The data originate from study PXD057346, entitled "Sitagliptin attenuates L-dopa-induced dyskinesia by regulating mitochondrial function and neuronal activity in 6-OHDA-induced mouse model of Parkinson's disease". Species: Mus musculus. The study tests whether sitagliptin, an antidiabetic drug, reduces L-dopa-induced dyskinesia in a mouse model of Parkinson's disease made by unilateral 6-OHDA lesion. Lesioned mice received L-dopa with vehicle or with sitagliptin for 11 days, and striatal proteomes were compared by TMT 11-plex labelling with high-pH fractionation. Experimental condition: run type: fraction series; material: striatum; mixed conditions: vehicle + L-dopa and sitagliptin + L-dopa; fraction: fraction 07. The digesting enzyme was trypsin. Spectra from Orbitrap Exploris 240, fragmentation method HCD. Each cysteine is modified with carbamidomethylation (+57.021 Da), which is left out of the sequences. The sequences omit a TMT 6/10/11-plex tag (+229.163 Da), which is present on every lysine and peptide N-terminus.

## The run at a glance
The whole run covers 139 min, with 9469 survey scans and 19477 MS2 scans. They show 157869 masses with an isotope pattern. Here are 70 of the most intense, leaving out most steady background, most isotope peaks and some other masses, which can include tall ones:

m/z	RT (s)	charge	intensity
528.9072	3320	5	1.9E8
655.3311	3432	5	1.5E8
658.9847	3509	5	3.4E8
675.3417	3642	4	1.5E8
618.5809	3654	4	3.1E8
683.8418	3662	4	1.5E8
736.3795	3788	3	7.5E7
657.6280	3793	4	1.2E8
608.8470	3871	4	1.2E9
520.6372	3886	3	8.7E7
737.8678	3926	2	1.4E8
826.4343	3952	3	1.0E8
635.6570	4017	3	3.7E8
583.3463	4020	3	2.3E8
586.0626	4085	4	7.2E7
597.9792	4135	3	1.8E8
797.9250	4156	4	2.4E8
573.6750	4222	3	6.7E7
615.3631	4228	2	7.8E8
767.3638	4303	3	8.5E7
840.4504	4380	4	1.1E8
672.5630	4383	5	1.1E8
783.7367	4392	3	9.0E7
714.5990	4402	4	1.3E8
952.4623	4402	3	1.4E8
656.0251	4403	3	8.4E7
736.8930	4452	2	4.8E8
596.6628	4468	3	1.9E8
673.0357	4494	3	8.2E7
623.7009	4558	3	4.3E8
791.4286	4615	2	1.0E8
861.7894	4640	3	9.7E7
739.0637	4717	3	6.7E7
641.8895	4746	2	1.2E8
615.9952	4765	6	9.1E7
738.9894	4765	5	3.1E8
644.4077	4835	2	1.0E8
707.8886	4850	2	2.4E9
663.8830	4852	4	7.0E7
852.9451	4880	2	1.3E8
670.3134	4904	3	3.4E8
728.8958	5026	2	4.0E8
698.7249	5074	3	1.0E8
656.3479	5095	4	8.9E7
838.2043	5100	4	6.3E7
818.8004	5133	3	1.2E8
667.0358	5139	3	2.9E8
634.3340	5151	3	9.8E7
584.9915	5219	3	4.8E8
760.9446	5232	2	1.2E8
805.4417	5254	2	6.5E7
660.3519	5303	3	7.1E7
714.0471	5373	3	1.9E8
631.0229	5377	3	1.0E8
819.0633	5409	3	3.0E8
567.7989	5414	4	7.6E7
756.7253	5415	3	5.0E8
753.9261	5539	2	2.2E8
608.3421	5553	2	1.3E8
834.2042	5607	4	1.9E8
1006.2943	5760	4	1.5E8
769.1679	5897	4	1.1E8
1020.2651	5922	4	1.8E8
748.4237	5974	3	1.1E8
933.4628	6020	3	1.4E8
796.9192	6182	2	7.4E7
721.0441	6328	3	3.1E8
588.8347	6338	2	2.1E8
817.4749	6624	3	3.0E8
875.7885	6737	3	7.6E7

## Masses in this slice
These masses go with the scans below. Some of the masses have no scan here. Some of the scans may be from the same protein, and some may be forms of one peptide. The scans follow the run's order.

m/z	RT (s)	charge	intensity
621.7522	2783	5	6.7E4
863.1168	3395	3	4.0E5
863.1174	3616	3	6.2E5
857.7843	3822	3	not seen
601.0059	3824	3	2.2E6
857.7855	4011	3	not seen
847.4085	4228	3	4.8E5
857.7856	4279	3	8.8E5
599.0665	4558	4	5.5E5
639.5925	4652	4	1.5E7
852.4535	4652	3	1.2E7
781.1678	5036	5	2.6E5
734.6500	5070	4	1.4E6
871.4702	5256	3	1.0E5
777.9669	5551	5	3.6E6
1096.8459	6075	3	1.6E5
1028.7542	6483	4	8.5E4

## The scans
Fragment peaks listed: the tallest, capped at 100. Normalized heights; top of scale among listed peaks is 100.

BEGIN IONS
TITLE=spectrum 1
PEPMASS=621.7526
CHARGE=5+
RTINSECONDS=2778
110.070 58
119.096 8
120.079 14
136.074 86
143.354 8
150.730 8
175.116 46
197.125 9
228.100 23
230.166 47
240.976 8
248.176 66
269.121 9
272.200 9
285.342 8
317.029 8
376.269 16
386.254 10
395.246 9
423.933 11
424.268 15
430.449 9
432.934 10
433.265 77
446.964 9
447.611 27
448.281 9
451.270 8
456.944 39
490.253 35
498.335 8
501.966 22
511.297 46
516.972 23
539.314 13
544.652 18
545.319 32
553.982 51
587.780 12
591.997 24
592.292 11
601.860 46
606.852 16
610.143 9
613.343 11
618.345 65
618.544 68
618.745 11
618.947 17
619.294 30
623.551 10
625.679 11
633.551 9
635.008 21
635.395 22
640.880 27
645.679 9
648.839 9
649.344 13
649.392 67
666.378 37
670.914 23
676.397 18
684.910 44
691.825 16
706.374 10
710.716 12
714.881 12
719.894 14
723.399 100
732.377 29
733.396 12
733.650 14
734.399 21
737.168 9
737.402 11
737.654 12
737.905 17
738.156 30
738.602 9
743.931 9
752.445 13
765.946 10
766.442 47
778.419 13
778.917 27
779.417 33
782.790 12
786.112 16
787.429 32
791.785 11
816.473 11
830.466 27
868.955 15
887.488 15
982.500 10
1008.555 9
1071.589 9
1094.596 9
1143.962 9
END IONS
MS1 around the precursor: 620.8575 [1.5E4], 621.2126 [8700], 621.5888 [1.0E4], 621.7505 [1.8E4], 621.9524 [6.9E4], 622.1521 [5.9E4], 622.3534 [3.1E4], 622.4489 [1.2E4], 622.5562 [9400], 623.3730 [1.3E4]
Peak annotations:
| m/z | ion |
|---|---|
| 175.116 | y1 +R |
| 490.253 | y4 +SVE |
| 619.294 | y5 +E |
| 732.377 | y6 +I |
| 545.319 | y7++ +K |
| 601.860 | y8++ +L |
| 666.378 | y9++ +E |
| 723.399 | y10++ +N |
| 787.429 | y11++ +Q |
| 868.955 | y12++ +Y |
| 649.392 | b7++ |
| 433.265 | b7+++ |
| 684.910 | b8++ +A |
| 456.944 | b8+++ |
| 766.442 | b9++ +Y |
| 511.297 | b9+++ |
| 830.466 | b10++ +Q |
| 553.982 | b10+++ |
| 887.488 | b11++ +N |
| 591.997 | b11+++ |
| 635.008 | b12+++ +E |
| 1008.555 | b13++ +L |
| 791.785 | b14+++ +K |
| 714.881 | y10-NH3++ |
| 778.419 | y11-H2O++ |
| 778.917 | y11-NH3++ |
| 640.880 | b7-NH3++ |
| 676.397 | b8-NH3++ |
| 618.345 | precursor-NH3^5 |
| 136.074 | imm Y |
| 230.166 | intact tag |
| 618.544 | precursor-NH3^5 iso1 |
| 618.745 | precursor-NH3^5 iso2 |
| 618.947 | precursor-NH3^5 iso3 |
| 779.417 | y11-NH3++ iso1 |
Call: VRKPTQEAYQNELKIESVER
Match confidence: 0.99
Other contenders: none close

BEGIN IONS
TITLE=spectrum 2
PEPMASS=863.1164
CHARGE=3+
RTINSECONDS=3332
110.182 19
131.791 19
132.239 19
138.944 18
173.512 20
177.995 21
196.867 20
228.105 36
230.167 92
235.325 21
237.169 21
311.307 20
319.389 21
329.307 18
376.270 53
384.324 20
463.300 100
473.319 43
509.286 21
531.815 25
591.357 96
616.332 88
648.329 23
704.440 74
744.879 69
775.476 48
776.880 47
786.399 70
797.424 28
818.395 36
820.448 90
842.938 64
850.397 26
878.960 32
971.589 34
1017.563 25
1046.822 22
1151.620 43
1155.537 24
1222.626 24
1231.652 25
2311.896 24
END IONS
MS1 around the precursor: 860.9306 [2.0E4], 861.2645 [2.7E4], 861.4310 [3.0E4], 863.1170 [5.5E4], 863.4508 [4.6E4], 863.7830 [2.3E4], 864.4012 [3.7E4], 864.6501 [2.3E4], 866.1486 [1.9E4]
Peak annotations:
| m/z | ion |
|---|---|
| 376.270 | y1 +K |
| 463.300 | y2 +S |
| 591.357 | y3 +Q |
| 704.440 | y4 +I |
| 775.476 | y5 +A |
| 648.329 | b7++ |
| 776.880 | b9++ +EQ |
| 850.397 | b10++ +M(ox) |
| 971.589 | y7-CH4SO |
| 1017.563 | b5-CH4SO |
| 1231.652 | b7-CH4SO |
| 230.167 | intact tag |
Call: M(ox)SMKEVDEQM(ox)LAIQSK
Match confidence: 0.55
Other contenders: MSM(ox)KEVDEQM(ox)LAIQSK (prob. 0.40)

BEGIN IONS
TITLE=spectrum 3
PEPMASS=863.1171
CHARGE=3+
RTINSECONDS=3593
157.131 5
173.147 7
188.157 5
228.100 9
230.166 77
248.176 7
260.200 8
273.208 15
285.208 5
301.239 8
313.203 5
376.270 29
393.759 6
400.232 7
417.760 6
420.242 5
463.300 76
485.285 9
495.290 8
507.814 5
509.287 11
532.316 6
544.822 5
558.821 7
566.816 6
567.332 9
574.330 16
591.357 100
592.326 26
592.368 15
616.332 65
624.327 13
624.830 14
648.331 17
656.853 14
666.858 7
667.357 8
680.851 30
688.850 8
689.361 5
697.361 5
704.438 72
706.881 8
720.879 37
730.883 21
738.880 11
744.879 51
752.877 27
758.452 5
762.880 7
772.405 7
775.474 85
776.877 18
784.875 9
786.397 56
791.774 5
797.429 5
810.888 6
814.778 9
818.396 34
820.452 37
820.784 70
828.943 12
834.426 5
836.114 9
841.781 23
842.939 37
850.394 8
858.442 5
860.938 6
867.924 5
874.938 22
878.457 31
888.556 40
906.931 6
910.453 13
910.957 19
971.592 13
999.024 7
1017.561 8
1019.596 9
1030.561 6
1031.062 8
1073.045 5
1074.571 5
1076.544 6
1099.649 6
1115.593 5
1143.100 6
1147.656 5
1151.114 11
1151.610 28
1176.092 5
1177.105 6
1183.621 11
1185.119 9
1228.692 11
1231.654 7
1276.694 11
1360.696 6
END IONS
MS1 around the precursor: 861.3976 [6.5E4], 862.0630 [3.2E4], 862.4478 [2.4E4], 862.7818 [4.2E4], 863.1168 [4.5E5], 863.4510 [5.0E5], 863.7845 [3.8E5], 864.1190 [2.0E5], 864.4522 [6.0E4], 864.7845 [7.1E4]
Peak annotations:
| m/z | ion |
|---|---|
| 376.270 | y1 +K |
| 463.300 | y2 +S |
| 591.357 | y3 +Q |
| 704.438 | y4 +I |
| 775.474 | y5 +A |
| 888.556 | y6 +L |
| 648.331 | b7++ |
| 776.877 | b9++ +EQ |
| 850.394 | b10++ +M(ox) |
| 906.931 | b11++ +L |
| 574.330 | y3-NH3 |
| 758.452 | y5-NH3 |
| 971.592 | y7-CH4SO |
| 1099.649 | y8-CH4SO |
| 1228.692 | y9-CH4SO |
| 400.232 | b2-CH4SO |
| 1017.561 | b5-CH4SO |
| 1231.654 | b7-CH4SO |
| 1360.696 | b8-CH4SO |
| 841.781 | precursor-CH4SO+++ |
| 230.166 | intact tag |
Call: M(ox)SMKEVDEQM(ox)LAIQSK
Match confidence: 0.65
Other contenders: MSM(ox)KEVDEQM(ox)LAIQSK (prob. 0.20); M(ox)SM(ox)KEVDEQMLAIQSK (prob. 0.15)

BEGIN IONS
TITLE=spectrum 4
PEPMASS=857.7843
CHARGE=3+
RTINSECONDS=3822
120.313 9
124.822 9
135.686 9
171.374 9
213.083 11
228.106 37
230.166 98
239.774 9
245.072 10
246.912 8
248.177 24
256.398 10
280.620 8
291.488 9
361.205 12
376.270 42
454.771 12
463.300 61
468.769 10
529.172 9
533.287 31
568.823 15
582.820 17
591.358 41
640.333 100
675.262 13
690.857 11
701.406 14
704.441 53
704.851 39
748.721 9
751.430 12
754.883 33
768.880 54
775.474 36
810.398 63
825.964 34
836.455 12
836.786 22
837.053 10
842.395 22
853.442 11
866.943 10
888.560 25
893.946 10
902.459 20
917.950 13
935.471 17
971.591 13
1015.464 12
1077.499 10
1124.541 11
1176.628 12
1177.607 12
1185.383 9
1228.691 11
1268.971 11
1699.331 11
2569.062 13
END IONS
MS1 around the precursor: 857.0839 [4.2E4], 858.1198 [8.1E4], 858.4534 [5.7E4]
Peak annotations:
| m/z | ion |
|---|---|
| 376.270 | y1 +K |
| 463.300 | y2 +S |
| 591.358 | y3 +Q |
| 704.441 | y4 +I |
| 775.474 | y5 +A |
| 888.560 | y6 +L |
| 361.205 | b1 +M |
| 468.769 | b4++ +SMK |
| 533.287 | b5++ +E |
| 582.820 | b6++ +V |
| 640.333 | b7++ +D |
| 704.851 | b8++ +E |
| 768.880 | b9++ +Q |
| 842.395 | b10++ +M(ox) |
| 971.591 | y7-CH4SO |
| 1228.691 | y9-CH4SO |
| 836.455 | precursor-CH4SO+++ |
| 245.072 | int(DE) |
| 230.166 | intact tag |
| 836.786 | precursor-CH4SO+++ iso1 |
Call: MSMKEVDEQM(ox)LAIQSK
Match confidence: 0.99
Other contenders: none close

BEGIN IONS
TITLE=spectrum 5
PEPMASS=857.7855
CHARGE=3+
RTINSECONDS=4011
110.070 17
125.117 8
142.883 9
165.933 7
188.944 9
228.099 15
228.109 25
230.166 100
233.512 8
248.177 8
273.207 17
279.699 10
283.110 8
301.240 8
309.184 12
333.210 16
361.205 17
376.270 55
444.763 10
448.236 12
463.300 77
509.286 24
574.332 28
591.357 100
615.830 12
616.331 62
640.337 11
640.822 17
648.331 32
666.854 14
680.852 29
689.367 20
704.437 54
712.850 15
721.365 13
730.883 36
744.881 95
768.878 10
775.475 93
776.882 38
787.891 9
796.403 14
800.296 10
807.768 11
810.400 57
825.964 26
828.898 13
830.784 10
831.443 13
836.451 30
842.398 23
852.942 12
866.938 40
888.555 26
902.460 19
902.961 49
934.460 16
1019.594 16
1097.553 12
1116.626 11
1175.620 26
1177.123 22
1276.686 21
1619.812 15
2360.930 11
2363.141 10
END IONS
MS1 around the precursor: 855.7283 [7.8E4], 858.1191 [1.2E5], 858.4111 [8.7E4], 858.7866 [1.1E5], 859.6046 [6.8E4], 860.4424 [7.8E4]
The same precursor as scan 4, but 3 min later. A modification may sit on another residue here, which would move the fragments between the two sites. Shared peaks include scan 4's b1, b10++, y1, y2, y3, y4, y5 and y6.
Peak annotations:
| m/z | ion |
|---|---|
| 376.270 | y1 +K |
| 463.300 | y2 +S |
| 591.357 | y3 +Q |
| 704.437 | y4 +I |
| 775.475 | y5 +A |
| 888.555 | y6 +L |
| 1019.594 | y7 +M |
| 574.332 | y8++ +Q |
| 1276.686 | y9 +E |
| 1619.812 | y12 +EVD |
| 361.205 | b1 +M |
| 448.236 | b2 +S |
| 648.331 | b7++ |
| 712.850 | b8++ +E |
| 776.882 | b9++ +Q |
| 842.398 | b10++ +M |
| 934.460 | b12++ +LA |
| 1097.553 | y15-NH3++ |
| 1116.626 | b6-CH4SO |
| 333.210 | a1 |
| 836.451 | precursor-CH4SO+++ |
| 721.365 | int(SM(ox)KE) |
| 230.166 | intact tag |
Call: MSM(ox)KEVDEQMLAIQSK
Match confidence: 0.98
Other contenders: none close

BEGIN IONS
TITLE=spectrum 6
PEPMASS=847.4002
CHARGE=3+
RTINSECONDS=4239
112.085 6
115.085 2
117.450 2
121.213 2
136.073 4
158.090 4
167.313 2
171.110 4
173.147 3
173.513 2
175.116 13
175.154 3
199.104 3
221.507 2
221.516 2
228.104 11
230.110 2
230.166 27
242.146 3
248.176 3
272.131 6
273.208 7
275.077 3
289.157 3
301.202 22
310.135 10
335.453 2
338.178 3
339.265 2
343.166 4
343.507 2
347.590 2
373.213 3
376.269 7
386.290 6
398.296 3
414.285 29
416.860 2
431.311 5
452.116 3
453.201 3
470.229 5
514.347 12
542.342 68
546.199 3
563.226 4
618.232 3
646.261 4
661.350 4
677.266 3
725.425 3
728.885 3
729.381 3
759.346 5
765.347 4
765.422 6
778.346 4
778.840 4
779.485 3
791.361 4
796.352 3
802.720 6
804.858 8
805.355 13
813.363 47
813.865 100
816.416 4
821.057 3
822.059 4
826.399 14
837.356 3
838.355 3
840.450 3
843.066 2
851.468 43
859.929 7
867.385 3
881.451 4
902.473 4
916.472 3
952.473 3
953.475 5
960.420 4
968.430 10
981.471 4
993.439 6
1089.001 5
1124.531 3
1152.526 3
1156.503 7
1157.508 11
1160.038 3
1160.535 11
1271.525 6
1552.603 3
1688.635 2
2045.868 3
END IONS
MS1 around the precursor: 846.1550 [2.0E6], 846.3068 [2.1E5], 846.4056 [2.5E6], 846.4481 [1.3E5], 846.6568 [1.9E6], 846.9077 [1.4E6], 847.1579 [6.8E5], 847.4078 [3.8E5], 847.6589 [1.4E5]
Peak annotations:
| m/z | ion |
|---|---|
| 175.116 | y1 +R |
| 289.157 | y2 +N |
| 563.226 | y4 +NC |
| 301.202 | b1 +A |
| 414.285 | b2 +L |
| 542.342 | b3 +Q |
| 851.468 | b6 +PPD |
| 158.090 | y1-NH3 |
| 272.131 | y2-NH3 |
| 546.199 | y4-NH3 |
| 646.261 | y5-CH4SO |
| 759.346 | y6-CH4SO |
| 993.439 | y8-CH4SO |
| 1156.503 | y9-CH4SO |
| 1271.525 | y10-CH4SO |
| 273.208 | a1 |
| 386.290 | a2 |
| 514.347 | a3 |
| 310.135 | int(PPD) |
| 470.229 | int(DPTR) |
| 112.085 | imm R-NH3 |
| 136.073 | imm Y |
| 230.166 | intact tag |
Call: ALQPPDPTRDYFSLM(ox)NCNR
Match confidence: 0.90
Other contenders: none close

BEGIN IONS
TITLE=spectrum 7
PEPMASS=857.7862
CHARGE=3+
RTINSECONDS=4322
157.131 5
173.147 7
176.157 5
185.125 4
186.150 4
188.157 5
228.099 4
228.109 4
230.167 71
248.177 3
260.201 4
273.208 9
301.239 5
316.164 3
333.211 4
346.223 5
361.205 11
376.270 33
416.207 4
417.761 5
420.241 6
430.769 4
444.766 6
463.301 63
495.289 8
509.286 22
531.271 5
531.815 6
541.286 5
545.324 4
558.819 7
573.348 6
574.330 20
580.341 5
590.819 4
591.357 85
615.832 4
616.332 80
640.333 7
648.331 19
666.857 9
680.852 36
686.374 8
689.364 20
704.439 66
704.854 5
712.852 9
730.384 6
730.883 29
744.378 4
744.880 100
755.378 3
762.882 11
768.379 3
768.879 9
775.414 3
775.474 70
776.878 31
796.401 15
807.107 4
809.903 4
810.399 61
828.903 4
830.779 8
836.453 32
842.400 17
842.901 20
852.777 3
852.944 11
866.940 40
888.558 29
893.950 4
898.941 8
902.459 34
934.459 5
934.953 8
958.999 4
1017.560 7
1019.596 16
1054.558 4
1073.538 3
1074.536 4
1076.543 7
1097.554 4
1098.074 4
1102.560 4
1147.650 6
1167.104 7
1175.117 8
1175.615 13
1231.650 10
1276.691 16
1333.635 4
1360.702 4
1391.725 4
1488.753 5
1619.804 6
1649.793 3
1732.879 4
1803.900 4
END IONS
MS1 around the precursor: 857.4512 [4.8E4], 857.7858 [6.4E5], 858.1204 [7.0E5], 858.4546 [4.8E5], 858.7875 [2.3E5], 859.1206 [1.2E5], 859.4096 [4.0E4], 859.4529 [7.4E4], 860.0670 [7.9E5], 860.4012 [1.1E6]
The same precursor as scan 5, but 5 min later. A modification may sit on another residue here, which would move the fragments between the two sites. The peaks in common include that scan's y2, y3, y4, y5, y6, y7, y8++ and y9.
Peak annotations:
| m/z | ion |
|---|---|
| 376.270 | y1 +K |
| 463.301 | y2 +S |
| 591.357 | y3 +Q |
| 704.439 | y4 +I |
| 775.474 | y5 +A |
| 888.558 | y6 +L |
| 1019.596 | y7 +M |
| 1147.650 | y8 +Q |
| 574.330 | y8++ |
| 1276.691 | y9 +E |
| 1391.725 | y10 +D |
| 1054.558 | y14++ |
| 1098.074 | y15++ +S |
| 541.286 | b5++ |
| 590.819 | b6++ +V |
| 648.331 | b7++ +D |
| 712.852 | b8++ +E |
| 776.878 | b9++ +Q |
| 842.400 | b10++ +M |
| 898.941 | b11++ +L |
| 934.459 | b12++ +A |
| 573.348 | y3-H2O |
| 531.271 | b3-CH4SO |
| 1017.560 | b5-CH4SO |
| 1231.650 | b7-CH4SO |
| 1360.702 | b8-CH4SO |
| 1488.753 | b9-CH4SO |
| 1732.879 | b11-CH4SO |
| 1803.900 | b12-CH4SO |
| 836.453 | precursor-CH4SO+++ |
| 316.164 | int(MLA) |
| 230.167 | intact tag |
| 842.901 | b10++ iso1 |
| 934.953 | b12++ iso1 |
Call: M(ox)SMKEVDEQMLAIQSK
Match confidence: 0.70
Other contenders: MSM(ox)KEVDEQMLAIQSK (prob. 0.25)

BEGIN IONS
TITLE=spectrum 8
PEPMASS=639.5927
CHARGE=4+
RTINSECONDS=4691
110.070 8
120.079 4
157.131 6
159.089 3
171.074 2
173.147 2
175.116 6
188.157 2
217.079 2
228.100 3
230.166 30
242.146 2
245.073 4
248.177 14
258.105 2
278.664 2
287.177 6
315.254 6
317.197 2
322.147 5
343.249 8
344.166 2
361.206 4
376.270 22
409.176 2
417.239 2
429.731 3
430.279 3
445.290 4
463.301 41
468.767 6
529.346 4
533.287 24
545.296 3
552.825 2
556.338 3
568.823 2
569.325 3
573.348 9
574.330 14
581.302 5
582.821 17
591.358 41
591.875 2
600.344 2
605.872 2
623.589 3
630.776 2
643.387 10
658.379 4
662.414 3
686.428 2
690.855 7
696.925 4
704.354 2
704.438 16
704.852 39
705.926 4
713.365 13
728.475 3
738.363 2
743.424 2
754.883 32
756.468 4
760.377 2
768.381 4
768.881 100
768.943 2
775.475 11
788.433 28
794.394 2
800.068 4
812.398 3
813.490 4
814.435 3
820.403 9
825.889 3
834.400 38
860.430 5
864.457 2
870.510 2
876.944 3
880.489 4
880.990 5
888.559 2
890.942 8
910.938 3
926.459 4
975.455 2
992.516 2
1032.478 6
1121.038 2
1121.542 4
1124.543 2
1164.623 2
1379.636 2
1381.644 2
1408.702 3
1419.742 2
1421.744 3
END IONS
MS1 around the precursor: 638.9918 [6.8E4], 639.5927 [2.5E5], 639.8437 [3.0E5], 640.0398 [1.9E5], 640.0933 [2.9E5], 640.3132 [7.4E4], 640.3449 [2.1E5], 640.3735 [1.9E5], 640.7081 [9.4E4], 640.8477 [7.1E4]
Relative to scan 4, the neutral mass is about 15.99 Da lighter. Recurring here: that scan's b8++, b9++, y1, y2, y3, y4, y5 and y6. Shifted by that mass, divided by the ion's charge: scan 4's b10++ to 834.400.
Peak annotations:
| m/z | ion |
|---|---|
| 376.270 | y1 +K |
| 463.301 | y2 +S |
| 591.358 | y3 +Q |
| 704.438 | y4 +I |
| 775.475 | y5 +A |
| 888.559 | y6 +L |
| 574.330 | y8++ +QM |
| 361.206 | b1 +M |
| 468.767 | b4++ +SMK |
| 533.287 | b5++ +E |
| 1164.623 | b6 +V |
| 582.821 | b6++ |
| 1408.702 | b8 +DE |
| 704.852 | b8++ |
| 768.881 | b9++ +Q |
| 834.400 | b10++ +M |
| 890.942 | b11++ +L |
| 926.459 | b12++ +A |
| 445.290 | y2-H2O |
| 573.348 | y3-H2O |
| 287.177 | y3-H2O++ |
| 686.428 | y4-H2O |
| 825.889 | b10-NH3++ |
| 217.079 | int(DE-CO) |
| 242.146 | int(IQ) |
| 245.073 | int(DE) |
| 258.105 | int(EQ) |
| 230.166 | intact tag |
Call: MSMKEVDEQMLAIQSK
Match confidence: 0.99
Other contenders: none close

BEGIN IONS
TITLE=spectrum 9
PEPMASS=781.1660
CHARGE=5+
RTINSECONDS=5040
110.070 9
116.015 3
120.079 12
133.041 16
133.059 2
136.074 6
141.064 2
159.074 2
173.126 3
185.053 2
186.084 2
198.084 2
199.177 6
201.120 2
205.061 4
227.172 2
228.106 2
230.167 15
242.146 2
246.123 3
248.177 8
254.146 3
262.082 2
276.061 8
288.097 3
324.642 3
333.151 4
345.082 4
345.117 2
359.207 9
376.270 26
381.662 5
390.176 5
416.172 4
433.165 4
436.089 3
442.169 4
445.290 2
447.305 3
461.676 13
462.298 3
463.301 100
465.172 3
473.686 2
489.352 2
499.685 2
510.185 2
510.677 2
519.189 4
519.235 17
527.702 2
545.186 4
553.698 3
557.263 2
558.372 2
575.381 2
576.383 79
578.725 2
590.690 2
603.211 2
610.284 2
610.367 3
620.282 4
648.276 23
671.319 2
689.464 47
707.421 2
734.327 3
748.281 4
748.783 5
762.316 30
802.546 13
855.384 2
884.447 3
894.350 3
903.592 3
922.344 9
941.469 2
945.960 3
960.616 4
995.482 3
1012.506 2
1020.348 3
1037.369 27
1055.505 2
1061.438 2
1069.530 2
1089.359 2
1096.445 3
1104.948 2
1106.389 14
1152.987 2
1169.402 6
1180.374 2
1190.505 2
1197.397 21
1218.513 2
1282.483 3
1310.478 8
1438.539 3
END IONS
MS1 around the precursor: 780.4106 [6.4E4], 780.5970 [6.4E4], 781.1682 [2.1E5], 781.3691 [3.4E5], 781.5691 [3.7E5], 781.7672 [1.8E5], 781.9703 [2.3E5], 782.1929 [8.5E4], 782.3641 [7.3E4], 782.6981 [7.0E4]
Peak annotations:
| m/z | ion |
|---|---|
| 376.270 | y1 +K |
| 463.301 | y2 +S |
| 576.383 | y3 +I |
| 689.464 | y4 +L |
| 802.546 | y5 +L |
| 903.592 | y6 +T |
| 960.616 | y7 +G |
| 359.207 | b1 +E |
| 519.235 | b2 +C |
| 648.276 | b3 +E |
| 762.316 | b4 +N |
| 922.344 | b5 +C |
| 1037.369 | b6 +D |
| 1197.397 | b7 +C |
| 1310.478 | b8 +L |
| 1438.539 | b9 +Q |
| 1061.438 | b15++ |
| 1104.948 | b16++ +S |
| 1218.513 | b19++ +LGG |
| 445.290 | y2-H2O |
| 558.372 | y3-H2O |
| 1020.348 | b6-NH3 |
| 1180.374 | b7-NH3 |
| 1096.445 | b16-NH3++ |
| 1152.987 | b17-NH3++ |
| 620.282 | a3 |
| 734.327 | a4 |
| 894.350 | a5 |
| 1169.402 | a7 |
| 1282.483 | a8 |
| 141.064 | int(GT-H2O) |
| 159.074 | int(GT) |
| 173.126 | int(SL-CO) |
| 186.084 | int(QG) |
| 199.177 | int(LL-CO) |
| 201.120 | int(SL) |
| 205.061 | int(GM(ox)) |
| 227.172 | int(LL) |
| 242.146 | int(LQ) |
| 262.082 | int(GM(ox)G) |
| 276.061 | int(CD) |
| 333.151 | int(QGF) |
| 436.089 | int(CDC) |
| 110.070 | imm H |
| 120.079 | imm F |
| 133.041 | imm C(cam) |
| 230.167 | intact tag |
Call: ECENCDCLQGFQLTHSLGGGTGSGM(ox)GTLLISK
Match confidence: 0.99
Other contenders: none close

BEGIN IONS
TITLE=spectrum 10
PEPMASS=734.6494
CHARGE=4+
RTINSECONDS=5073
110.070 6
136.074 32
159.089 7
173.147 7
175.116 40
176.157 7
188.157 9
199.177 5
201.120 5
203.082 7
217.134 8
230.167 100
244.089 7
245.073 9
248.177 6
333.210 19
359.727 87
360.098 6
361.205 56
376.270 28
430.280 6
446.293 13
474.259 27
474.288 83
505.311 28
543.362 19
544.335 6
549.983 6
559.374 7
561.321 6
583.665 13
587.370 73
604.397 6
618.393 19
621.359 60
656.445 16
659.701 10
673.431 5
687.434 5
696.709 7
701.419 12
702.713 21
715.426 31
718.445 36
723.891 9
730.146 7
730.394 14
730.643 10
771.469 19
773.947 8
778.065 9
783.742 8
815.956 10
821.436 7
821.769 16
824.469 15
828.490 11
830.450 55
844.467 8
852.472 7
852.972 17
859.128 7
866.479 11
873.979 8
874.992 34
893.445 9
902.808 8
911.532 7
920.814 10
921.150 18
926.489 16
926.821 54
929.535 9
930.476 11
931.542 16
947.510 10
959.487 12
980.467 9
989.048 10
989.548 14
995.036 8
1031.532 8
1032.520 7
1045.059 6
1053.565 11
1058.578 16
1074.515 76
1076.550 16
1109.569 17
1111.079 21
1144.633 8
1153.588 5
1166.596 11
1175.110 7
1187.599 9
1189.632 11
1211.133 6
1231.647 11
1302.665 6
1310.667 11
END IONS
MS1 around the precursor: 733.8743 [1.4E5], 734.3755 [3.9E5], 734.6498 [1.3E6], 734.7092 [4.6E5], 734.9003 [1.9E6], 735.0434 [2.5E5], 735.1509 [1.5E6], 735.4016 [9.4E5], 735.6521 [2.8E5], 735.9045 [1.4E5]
Peak annotations:
| m/z | ion |
|---|---|
| 175.116 | y1 +R |
| 718.445 | y3 +WK |
| 359.727 | y3++ |
| 947.510 | y5 +ND |
| 474.259 | y5++ |
| 1076.550 | y6 +E |
| 1189.632 | y7 +I |
| 773.947 | y8++ +K |
| 824.469 | y9++ +T |
| 549.983 | y9+++ |
| 874.992 | y10++ +T |
| 583.665 | y10+++ |
| 931.542 | y11++ +I |
| 621.359 | y11+++ |
| 989.048 | y12++ +D |
| 659.701 | y12+++ |
| 1053.565 | y13++ +E |
| 702.713 | y13+++ |
| 1111.079 | y14++ +D |
| 1175.110 | y15++ +Q |
| 783.742 | y15+++ |
| 1231.647 | y16++ +L |
| 821.436 | y16+++ |
| 859.128 | y17+++ +I |
| 361.205 | b1 +M |
| 474.288 | b2 +I |
| 587.370 | b3 +L |
| 715.426 | b4 +Q |
| 830.450 | b5 +D |
| 959.487 | b6 +E |
| 1074.515 | b7 +D |
| 1187.599 | b8 +I |
| 873.979 | b11++ +TTK |
| 995.036 | b13++ +IE |
| 1109.569 | b15++ +ND |
| 921.150 | b17+++ +WK |
| 701.419 | y3-NH3 |
| 815.956 | y9-NH3++ |
| 866.479 | y10-NH3++ |
| 1045.059 | y13-NH3++ |
| 1166.596 | y15-NH3++ |
| 333.210 | a1 |
| 446.293 | a2 |
| 559.374 | a3 |
| 687.434 | a4 |
| 730.146 | precursor-H2O++++ |
| 730.394 | precursor-NH3++++ |
| 244.089 | int(QD) |
| 245.073 | int(DE) |
| 360.098 | int(DED) |
| 544.335 | int(WK) |
| 673.431 | int(ITTK) |
| 159.089 | imm W |
| 230.167 | intact tag |
| 730.643 | precursor-NH3++++ iso1 |
| 821.769 | y16+++ iso1 |
| 989.548 | y12++ iso1 |
Call: MILQDEDITTKIENDWKR
Match confidence: 0.99
Other contenders: none close

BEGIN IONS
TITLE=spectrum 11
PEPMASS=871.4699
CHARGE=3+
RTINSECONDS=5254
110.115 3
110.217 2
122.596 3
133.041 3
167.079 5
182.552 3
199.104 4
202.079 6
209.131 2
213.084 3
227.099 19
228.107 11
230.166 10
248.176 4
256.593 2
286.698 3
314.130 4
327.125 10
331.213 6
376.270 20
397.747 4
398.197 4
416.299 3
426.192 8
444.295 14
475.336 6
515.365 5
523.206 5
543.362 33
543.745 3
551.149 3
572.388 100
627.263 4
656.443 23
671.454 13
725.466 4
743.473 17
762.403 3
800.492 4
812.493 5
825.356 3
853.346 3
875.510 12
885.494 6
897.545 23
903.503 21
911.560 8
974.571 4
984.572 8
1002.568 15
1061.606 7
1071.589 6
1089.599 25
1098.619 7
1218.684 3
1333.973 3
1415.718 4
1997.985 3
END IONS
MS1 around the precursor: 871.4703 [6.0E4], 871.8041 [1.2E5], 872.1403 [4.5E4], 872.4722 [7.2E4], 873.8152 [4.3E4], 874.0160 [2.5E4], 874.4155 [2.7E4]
Peak annotations:
| m/z | ion |
|---|---|
| 376.270 | y1 +K |
| 475.336 | y2 +V |
| 572.388 | y3 +P |
| 286.698 | y3++ |
| 671.454 | y4 +V |
| 800.492 | y5 +E |
| 897.545 | y6 +P |
| 984.572 | y7 +S |
| 1098.619 | y8 +N |
| 762.403 | y12++ |
| 331.213 | b1 +T |
| 444.295 | b2 +L |
| 543.362 | b3 +V |
| 656.443 | b4 +L |
| 743.473 | b5 +S |
| 903.503 | b6 +C |
| 1002.568 | b7 +V |
| 1089.599 | b8 +S |
| 1415.718 | b11 +PDN |
| 725.466 | b5-H2O |
| 885.494 | b6-H2O |
| 1071.589 | b8-H2O |
| 416.299 | a2 |
| 515.365 | a3 |
| 875.510 | a6 |
| 974.571 | a7 |
| 1061.606 | a8 |
| 199.104 | int(PE-CO) |
| 202.079 | int(NS) |
| 213.084 | int(PD) |
| 227.099 | int(PE) |
| 314.130 | int(SPE) |
| 327.125 | int(PDN) |
| 398.197 | int(VNSP) |
| 426.192 | int(PDNV) |
| 627.263 | int(PDNVNS) |
| 133.041 | imm C(cam) |
| 230.166 | intact tag |
Call: TLVLSCVSPDNVNSPEVPVK
Match confidence: 0.99
Other contenders: none close

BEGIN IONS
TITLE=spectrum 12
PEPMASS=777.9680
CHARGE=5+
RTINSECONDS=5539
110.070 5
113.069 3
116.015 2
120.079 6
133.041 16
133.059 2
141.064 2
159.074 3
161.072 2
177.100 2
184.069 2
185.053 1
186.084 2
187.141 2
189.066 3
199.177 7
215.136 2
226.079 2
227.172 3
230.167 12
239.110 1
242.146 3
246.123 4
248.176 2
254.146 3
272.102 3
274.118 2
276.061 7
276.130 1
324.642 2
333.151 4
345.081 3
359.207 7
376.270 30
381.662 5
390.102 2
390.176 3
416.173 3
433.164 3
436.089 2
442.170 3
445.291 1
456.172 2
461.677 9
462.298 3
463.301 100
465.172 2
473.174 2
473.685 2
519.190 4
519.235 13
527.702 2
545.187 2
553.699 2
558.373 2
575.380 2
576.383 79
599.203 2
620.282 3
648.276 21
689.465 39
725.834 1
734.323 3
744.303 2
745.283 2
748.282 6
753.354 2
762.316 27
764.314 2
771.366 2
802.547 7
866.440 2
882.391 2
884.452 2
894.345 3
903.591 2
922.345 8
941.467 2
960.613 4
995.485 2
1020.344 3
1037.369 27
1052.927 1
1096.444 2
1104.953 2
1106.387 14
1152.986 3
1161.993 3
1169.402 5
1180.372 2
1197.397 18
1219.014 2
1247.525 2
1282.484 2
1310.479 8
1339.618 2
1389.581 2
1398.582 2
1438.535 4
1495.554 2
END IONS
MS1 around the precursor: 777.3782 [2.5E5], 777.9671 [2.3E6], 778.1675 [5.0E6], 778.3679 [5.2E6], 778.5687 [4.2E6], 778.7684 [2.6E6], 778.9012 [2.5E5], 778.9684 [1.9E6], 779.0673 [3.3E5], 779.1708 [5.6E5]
Against scan 9, this peptide measures about 15.99 Da lighter. Recurring here: that scan's b16++, y1, y2, y3, y4, y5, y6 and y7.
Peak annotations:
| m/z | ion |
|---|---|
| 376.270 | y1 +K |
| 463.301 | y2 +S |
| 576.383 | y3 +I |
| 689.465 | y4 +L |
| 802.547 | y5 +L |
| 903.591 | y6 +T |
| 960.613 | y7 +G |
| 359.207 | b1 +E |
| 519.235 | b2 +C |
| 648.276 | b3 +E |
| 762.316 | b4 +N |
| 922.345 | b5 +C |
| 1037.369 | b6 +D |
| 1197.397 | b7 +C |
| 1310.479 | b8 +L |
| 1438.535 | b9 +Q |
| 1495.554 | b10 +G |
| 1104.953 | b16++ |
| 445.291 | y2-H2O |
| 558.373 | y3-H2O |
| 744.303 | b4-H2O |
| 1020.344 | b6-NH3 |
| 1180.372 | b7-NH3 |
| 1052.927 | b15-NH3++ |
| 1096.444 | b16-NH3++ |
| 1152.986 | b17-NH3++ |
| 1389.581 | b24-NH3++ |
| 620.282 | a3 |
| 734.323 | a4 |
| 894.345 | a5 |
| 1169.402 | a7 |
| 1282.484 | a8 |
| 141.064 | int(GT-H2O) |
| 159.074 | int(GT) |
| 161.072 | int(GM-CO) |
| 186.084 | int(QG) |
| 187.141 | int(LT-CO) |
| 189.066 | int(GM) |
| 199.177 | int(LL-CO) |
| 215.136 | int(LT) |
| 227.172 | int(LL) |
| 239.110 | int(TH) |
| 242.146 | int(LQ) |
| 246.123 | int(CL-CO) |
| 274.118 | int(CL) |
| 276.061 | int(CD) |
| 276.130 | int(FQ) |
| 333.151 | int(QGF) |
| 390.102 | int(NCD) |
| 436.089 | int(CDC) |
| 110.070 | imm H |
| 120.079 | imm F |
| 133.041 | imm C(cam) |
| 230.167 | intact tag |
Call: ECENCDCLQGFQLTHSLGGGTGSGMGTLLISK
Match confidence: 0.99
Other contenders: none close

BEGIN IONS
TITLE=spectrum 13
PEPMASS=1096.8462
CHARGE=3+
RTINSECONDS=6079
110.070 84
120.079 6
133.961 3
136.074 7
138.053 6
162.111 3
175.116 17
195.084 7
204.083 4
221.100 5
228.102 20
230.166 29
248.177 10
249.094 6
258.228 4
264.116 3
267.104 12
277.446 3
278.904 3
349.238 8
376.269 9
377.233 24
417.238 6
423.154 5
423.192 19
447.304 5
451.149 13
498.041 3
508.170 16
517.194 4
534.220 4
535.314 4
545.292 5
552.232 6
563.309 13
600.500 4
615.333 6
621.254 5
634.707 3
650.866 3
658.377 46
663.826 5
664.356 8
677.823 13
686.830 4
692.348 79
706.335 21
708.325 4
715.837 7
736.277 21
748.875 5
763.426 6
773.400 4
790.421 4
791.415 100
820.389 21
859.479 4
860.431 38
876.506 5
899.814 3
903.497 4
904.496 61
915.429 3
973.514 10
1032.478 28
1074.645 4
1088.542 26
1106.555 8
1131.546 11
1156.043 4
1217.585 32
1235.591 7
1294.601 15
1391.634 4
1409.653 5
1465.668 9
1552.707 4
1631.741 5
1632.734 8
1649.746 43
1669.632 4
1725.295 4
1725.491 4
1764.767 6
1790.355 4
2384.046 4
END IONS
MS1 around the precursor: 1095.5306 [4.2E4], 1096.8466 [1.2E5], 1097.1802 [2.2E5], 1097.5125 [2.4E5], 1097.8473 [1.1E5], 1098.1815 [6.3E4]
Peak annotations: no assignments
Call: not identified

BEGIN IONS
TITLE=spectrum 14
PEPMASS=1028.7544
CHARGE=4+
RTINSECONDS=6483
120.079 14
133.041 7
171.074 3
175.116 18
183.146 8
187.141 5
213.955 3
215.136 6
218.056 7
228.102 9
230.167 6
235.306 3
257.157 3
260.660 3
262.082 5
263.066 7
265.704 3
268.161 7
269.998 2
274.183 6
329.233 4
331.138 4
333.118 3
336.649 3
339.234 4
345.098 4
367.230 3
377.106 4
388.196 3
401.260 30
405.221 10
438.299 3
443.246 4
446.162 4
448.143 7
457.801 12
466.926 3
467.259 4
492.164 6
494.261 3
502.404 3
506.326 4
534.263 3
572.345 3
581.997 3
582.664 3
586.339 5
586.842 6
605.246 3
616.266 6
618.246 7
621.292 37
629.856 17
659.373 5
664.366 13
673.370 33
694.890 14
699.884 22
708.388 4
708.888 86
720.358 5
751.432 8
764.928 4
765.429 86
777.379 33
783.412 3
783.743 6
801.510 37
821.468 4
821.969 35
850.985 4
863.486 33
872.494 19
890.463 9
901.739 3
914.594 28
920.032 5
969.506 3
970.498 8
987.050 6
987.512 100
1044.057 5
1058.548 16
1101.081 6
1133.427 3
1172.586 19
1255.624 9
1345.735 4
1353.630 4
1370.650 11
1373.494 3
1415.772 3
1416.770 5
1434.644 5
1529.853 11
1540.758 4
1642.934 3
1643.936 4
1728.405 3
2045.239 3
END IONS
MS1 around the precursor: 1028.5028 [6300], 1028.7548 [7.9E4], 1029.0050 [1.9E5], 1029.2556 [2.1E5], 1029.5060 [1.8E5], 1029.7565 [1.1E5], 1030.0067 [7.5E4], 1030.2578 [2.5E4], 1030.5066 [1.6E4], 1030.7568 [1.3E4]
Peak annotations:
| m/z | ion |
|---|---|
| 175.116 | y1 +R |
| 274.183 | y2 +V |
| 405.221 | y3 +M |
| 534.263 | y4 +E |
| 621.292 | y5 +S |
| 720.358 | y6 +V |
| 777.379 | y7 +G |
| 890.463 | y8 +L |
| 987.512 | y9 +P |
| 494.261 | y9++ |
| 1058.548 | y10 +A |
| 1172.586 | y11 +N |
| 1434.644 | y13 +DM(ox) |
| 329.233 | b1 +V |
| 801.510 | b3 +KD |
| 401.260 | b3++ |
| 914.594 | b4 +I |
| 457.801 | b4++ |
| 506.326 | b5++ +P |
| 586.339 | b6++ +C |
| 629.856 | b7++ +S |
| 1345.735 | b8 +S |
| 673.370 | b8++ |
| 1416.770 | b9 +A |
| 708.888 | b9++ |
| 1529.853 | b10 +L |
| 765.429 | b10++ |
| 1642.934 | b11 +L |
| 821.969 | b11++ |
| 872.494 | b12++ +T |
| 1044.057 | b15++ +IDD |
| 1101.081 | b16++ +N |
| 257.157 | y2-NH3 |
| 388.196 | y3-NH3 |
| 969.506 | y9-H2O |
| 1255.624 | y12-CH4SO |
| 1370.650 | y13-CH4SO |
| 1540.758 | y15-CH4SO |
| 664.366 | b8-H2O++ |
| 699.884 | b9-H2O++ |
| 863.486 | b12-H2O++ |
| 920.032 | b13-H2O++ |
| 187.141 | int(LT-CO) |
| 215.136 | int(LT) |
| 218.056 | int(CG) |
| 262.082 | int(M(ox)N) |
| 263.066 | int(DM(ox)) |
| 268.161 | int(PLG) |
| 331.138 | int(CGL) |
| 333.118 | int(M(ox)NA) |
| 345.098 | int(DDN) |
| 367.230 | int(PLGV) |
| 377.106 | int(DM(ox)N) |
| 443.246 | int(LTID) |
| 446.162 | int(CGLD) |
| 448.143 | int(DM(ox)NA) |
| 492.164 | int(DDNF) |
| 616.266 | int(PCSSAL) |
| 120.079 | imm F |
| 133.041 | imm C(cam) |
| 230.167 | intact tag |
| 586.842 | b6++ iso1 |
| 1643.936 | b11 iso1 |
Call: VKDIPCSSALLTIDDNFCGLDM(ox)NAPLGVSEMVR
Match confidence: 0.99
Other contenders: none close

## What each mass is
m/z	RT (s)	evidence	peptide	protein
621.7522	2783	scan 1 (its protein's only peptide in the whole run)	VRKPTQEAYQNELKIESVER	Fgd6 (rests on one peptide)
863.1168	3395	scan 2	M(ox)SMKEVDEQM(ox)LAIQSK (site uncertain)	Tubb3
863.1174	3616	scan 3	M(ox)SMKEVDEQM(ox)LAIQSK (site uncertain)	Tubb3
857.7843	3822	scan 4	MSMKEVDEQM(ox)LAIQSK	Tubb3
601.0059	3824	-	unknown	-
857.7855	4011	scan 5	MSM(ox)KEVDEQMLAIQSK	Tubb3
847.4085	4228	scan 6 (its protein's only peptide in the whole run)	ALQPPDPTRDYFSLM(ox)NCNR	Hscb (rests on one peptide)
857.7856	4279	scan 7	M(ox)SMKEVDEQMLAIQSK (site uncertain)	Tubb3
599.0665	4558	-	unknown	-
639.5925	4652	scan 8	MSMKEVDEQMLAIQSK	Tubb3
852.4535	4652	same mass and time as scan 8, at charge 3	MSMKEVDEQMLAIQSK	Tubb3
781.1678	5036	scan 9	ECENCDCLQGFQLTHSLGGGTGSGM(ox)GTLLISK	Tubb3
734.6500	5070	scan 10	MILQDEDITTKIENDWKR	Plxna4
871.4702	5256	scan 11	TLVLSCVSPDNVNSPEVPVK	Plxna4
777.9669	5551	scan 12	ECENCDCLQGFQLTHSLGGGTGSGMGTLLISK	Tubb3
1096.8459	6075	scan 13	unknown	-
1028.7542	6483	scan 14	VKDIPCSSALLTIDDNFCGLDM(ox)NAPLGVSEMVR	Plxna4

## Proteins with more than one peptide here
- Scans 2, 3, 4, 5, 7, 8, 9 and 12: 2 peptides of Tubulin beta-3 chain (Tubb3, Q9ERD7). These scans cover residues 123-154 and 321-336 of its 450 residues.
- Scans 10, 11 and 14: 3 peptides of Plexin-A4 (Plxna4, Q80UG2). These scans cover residues 387-419, 1498-1517 and 1562-1579 of its 1893 residues.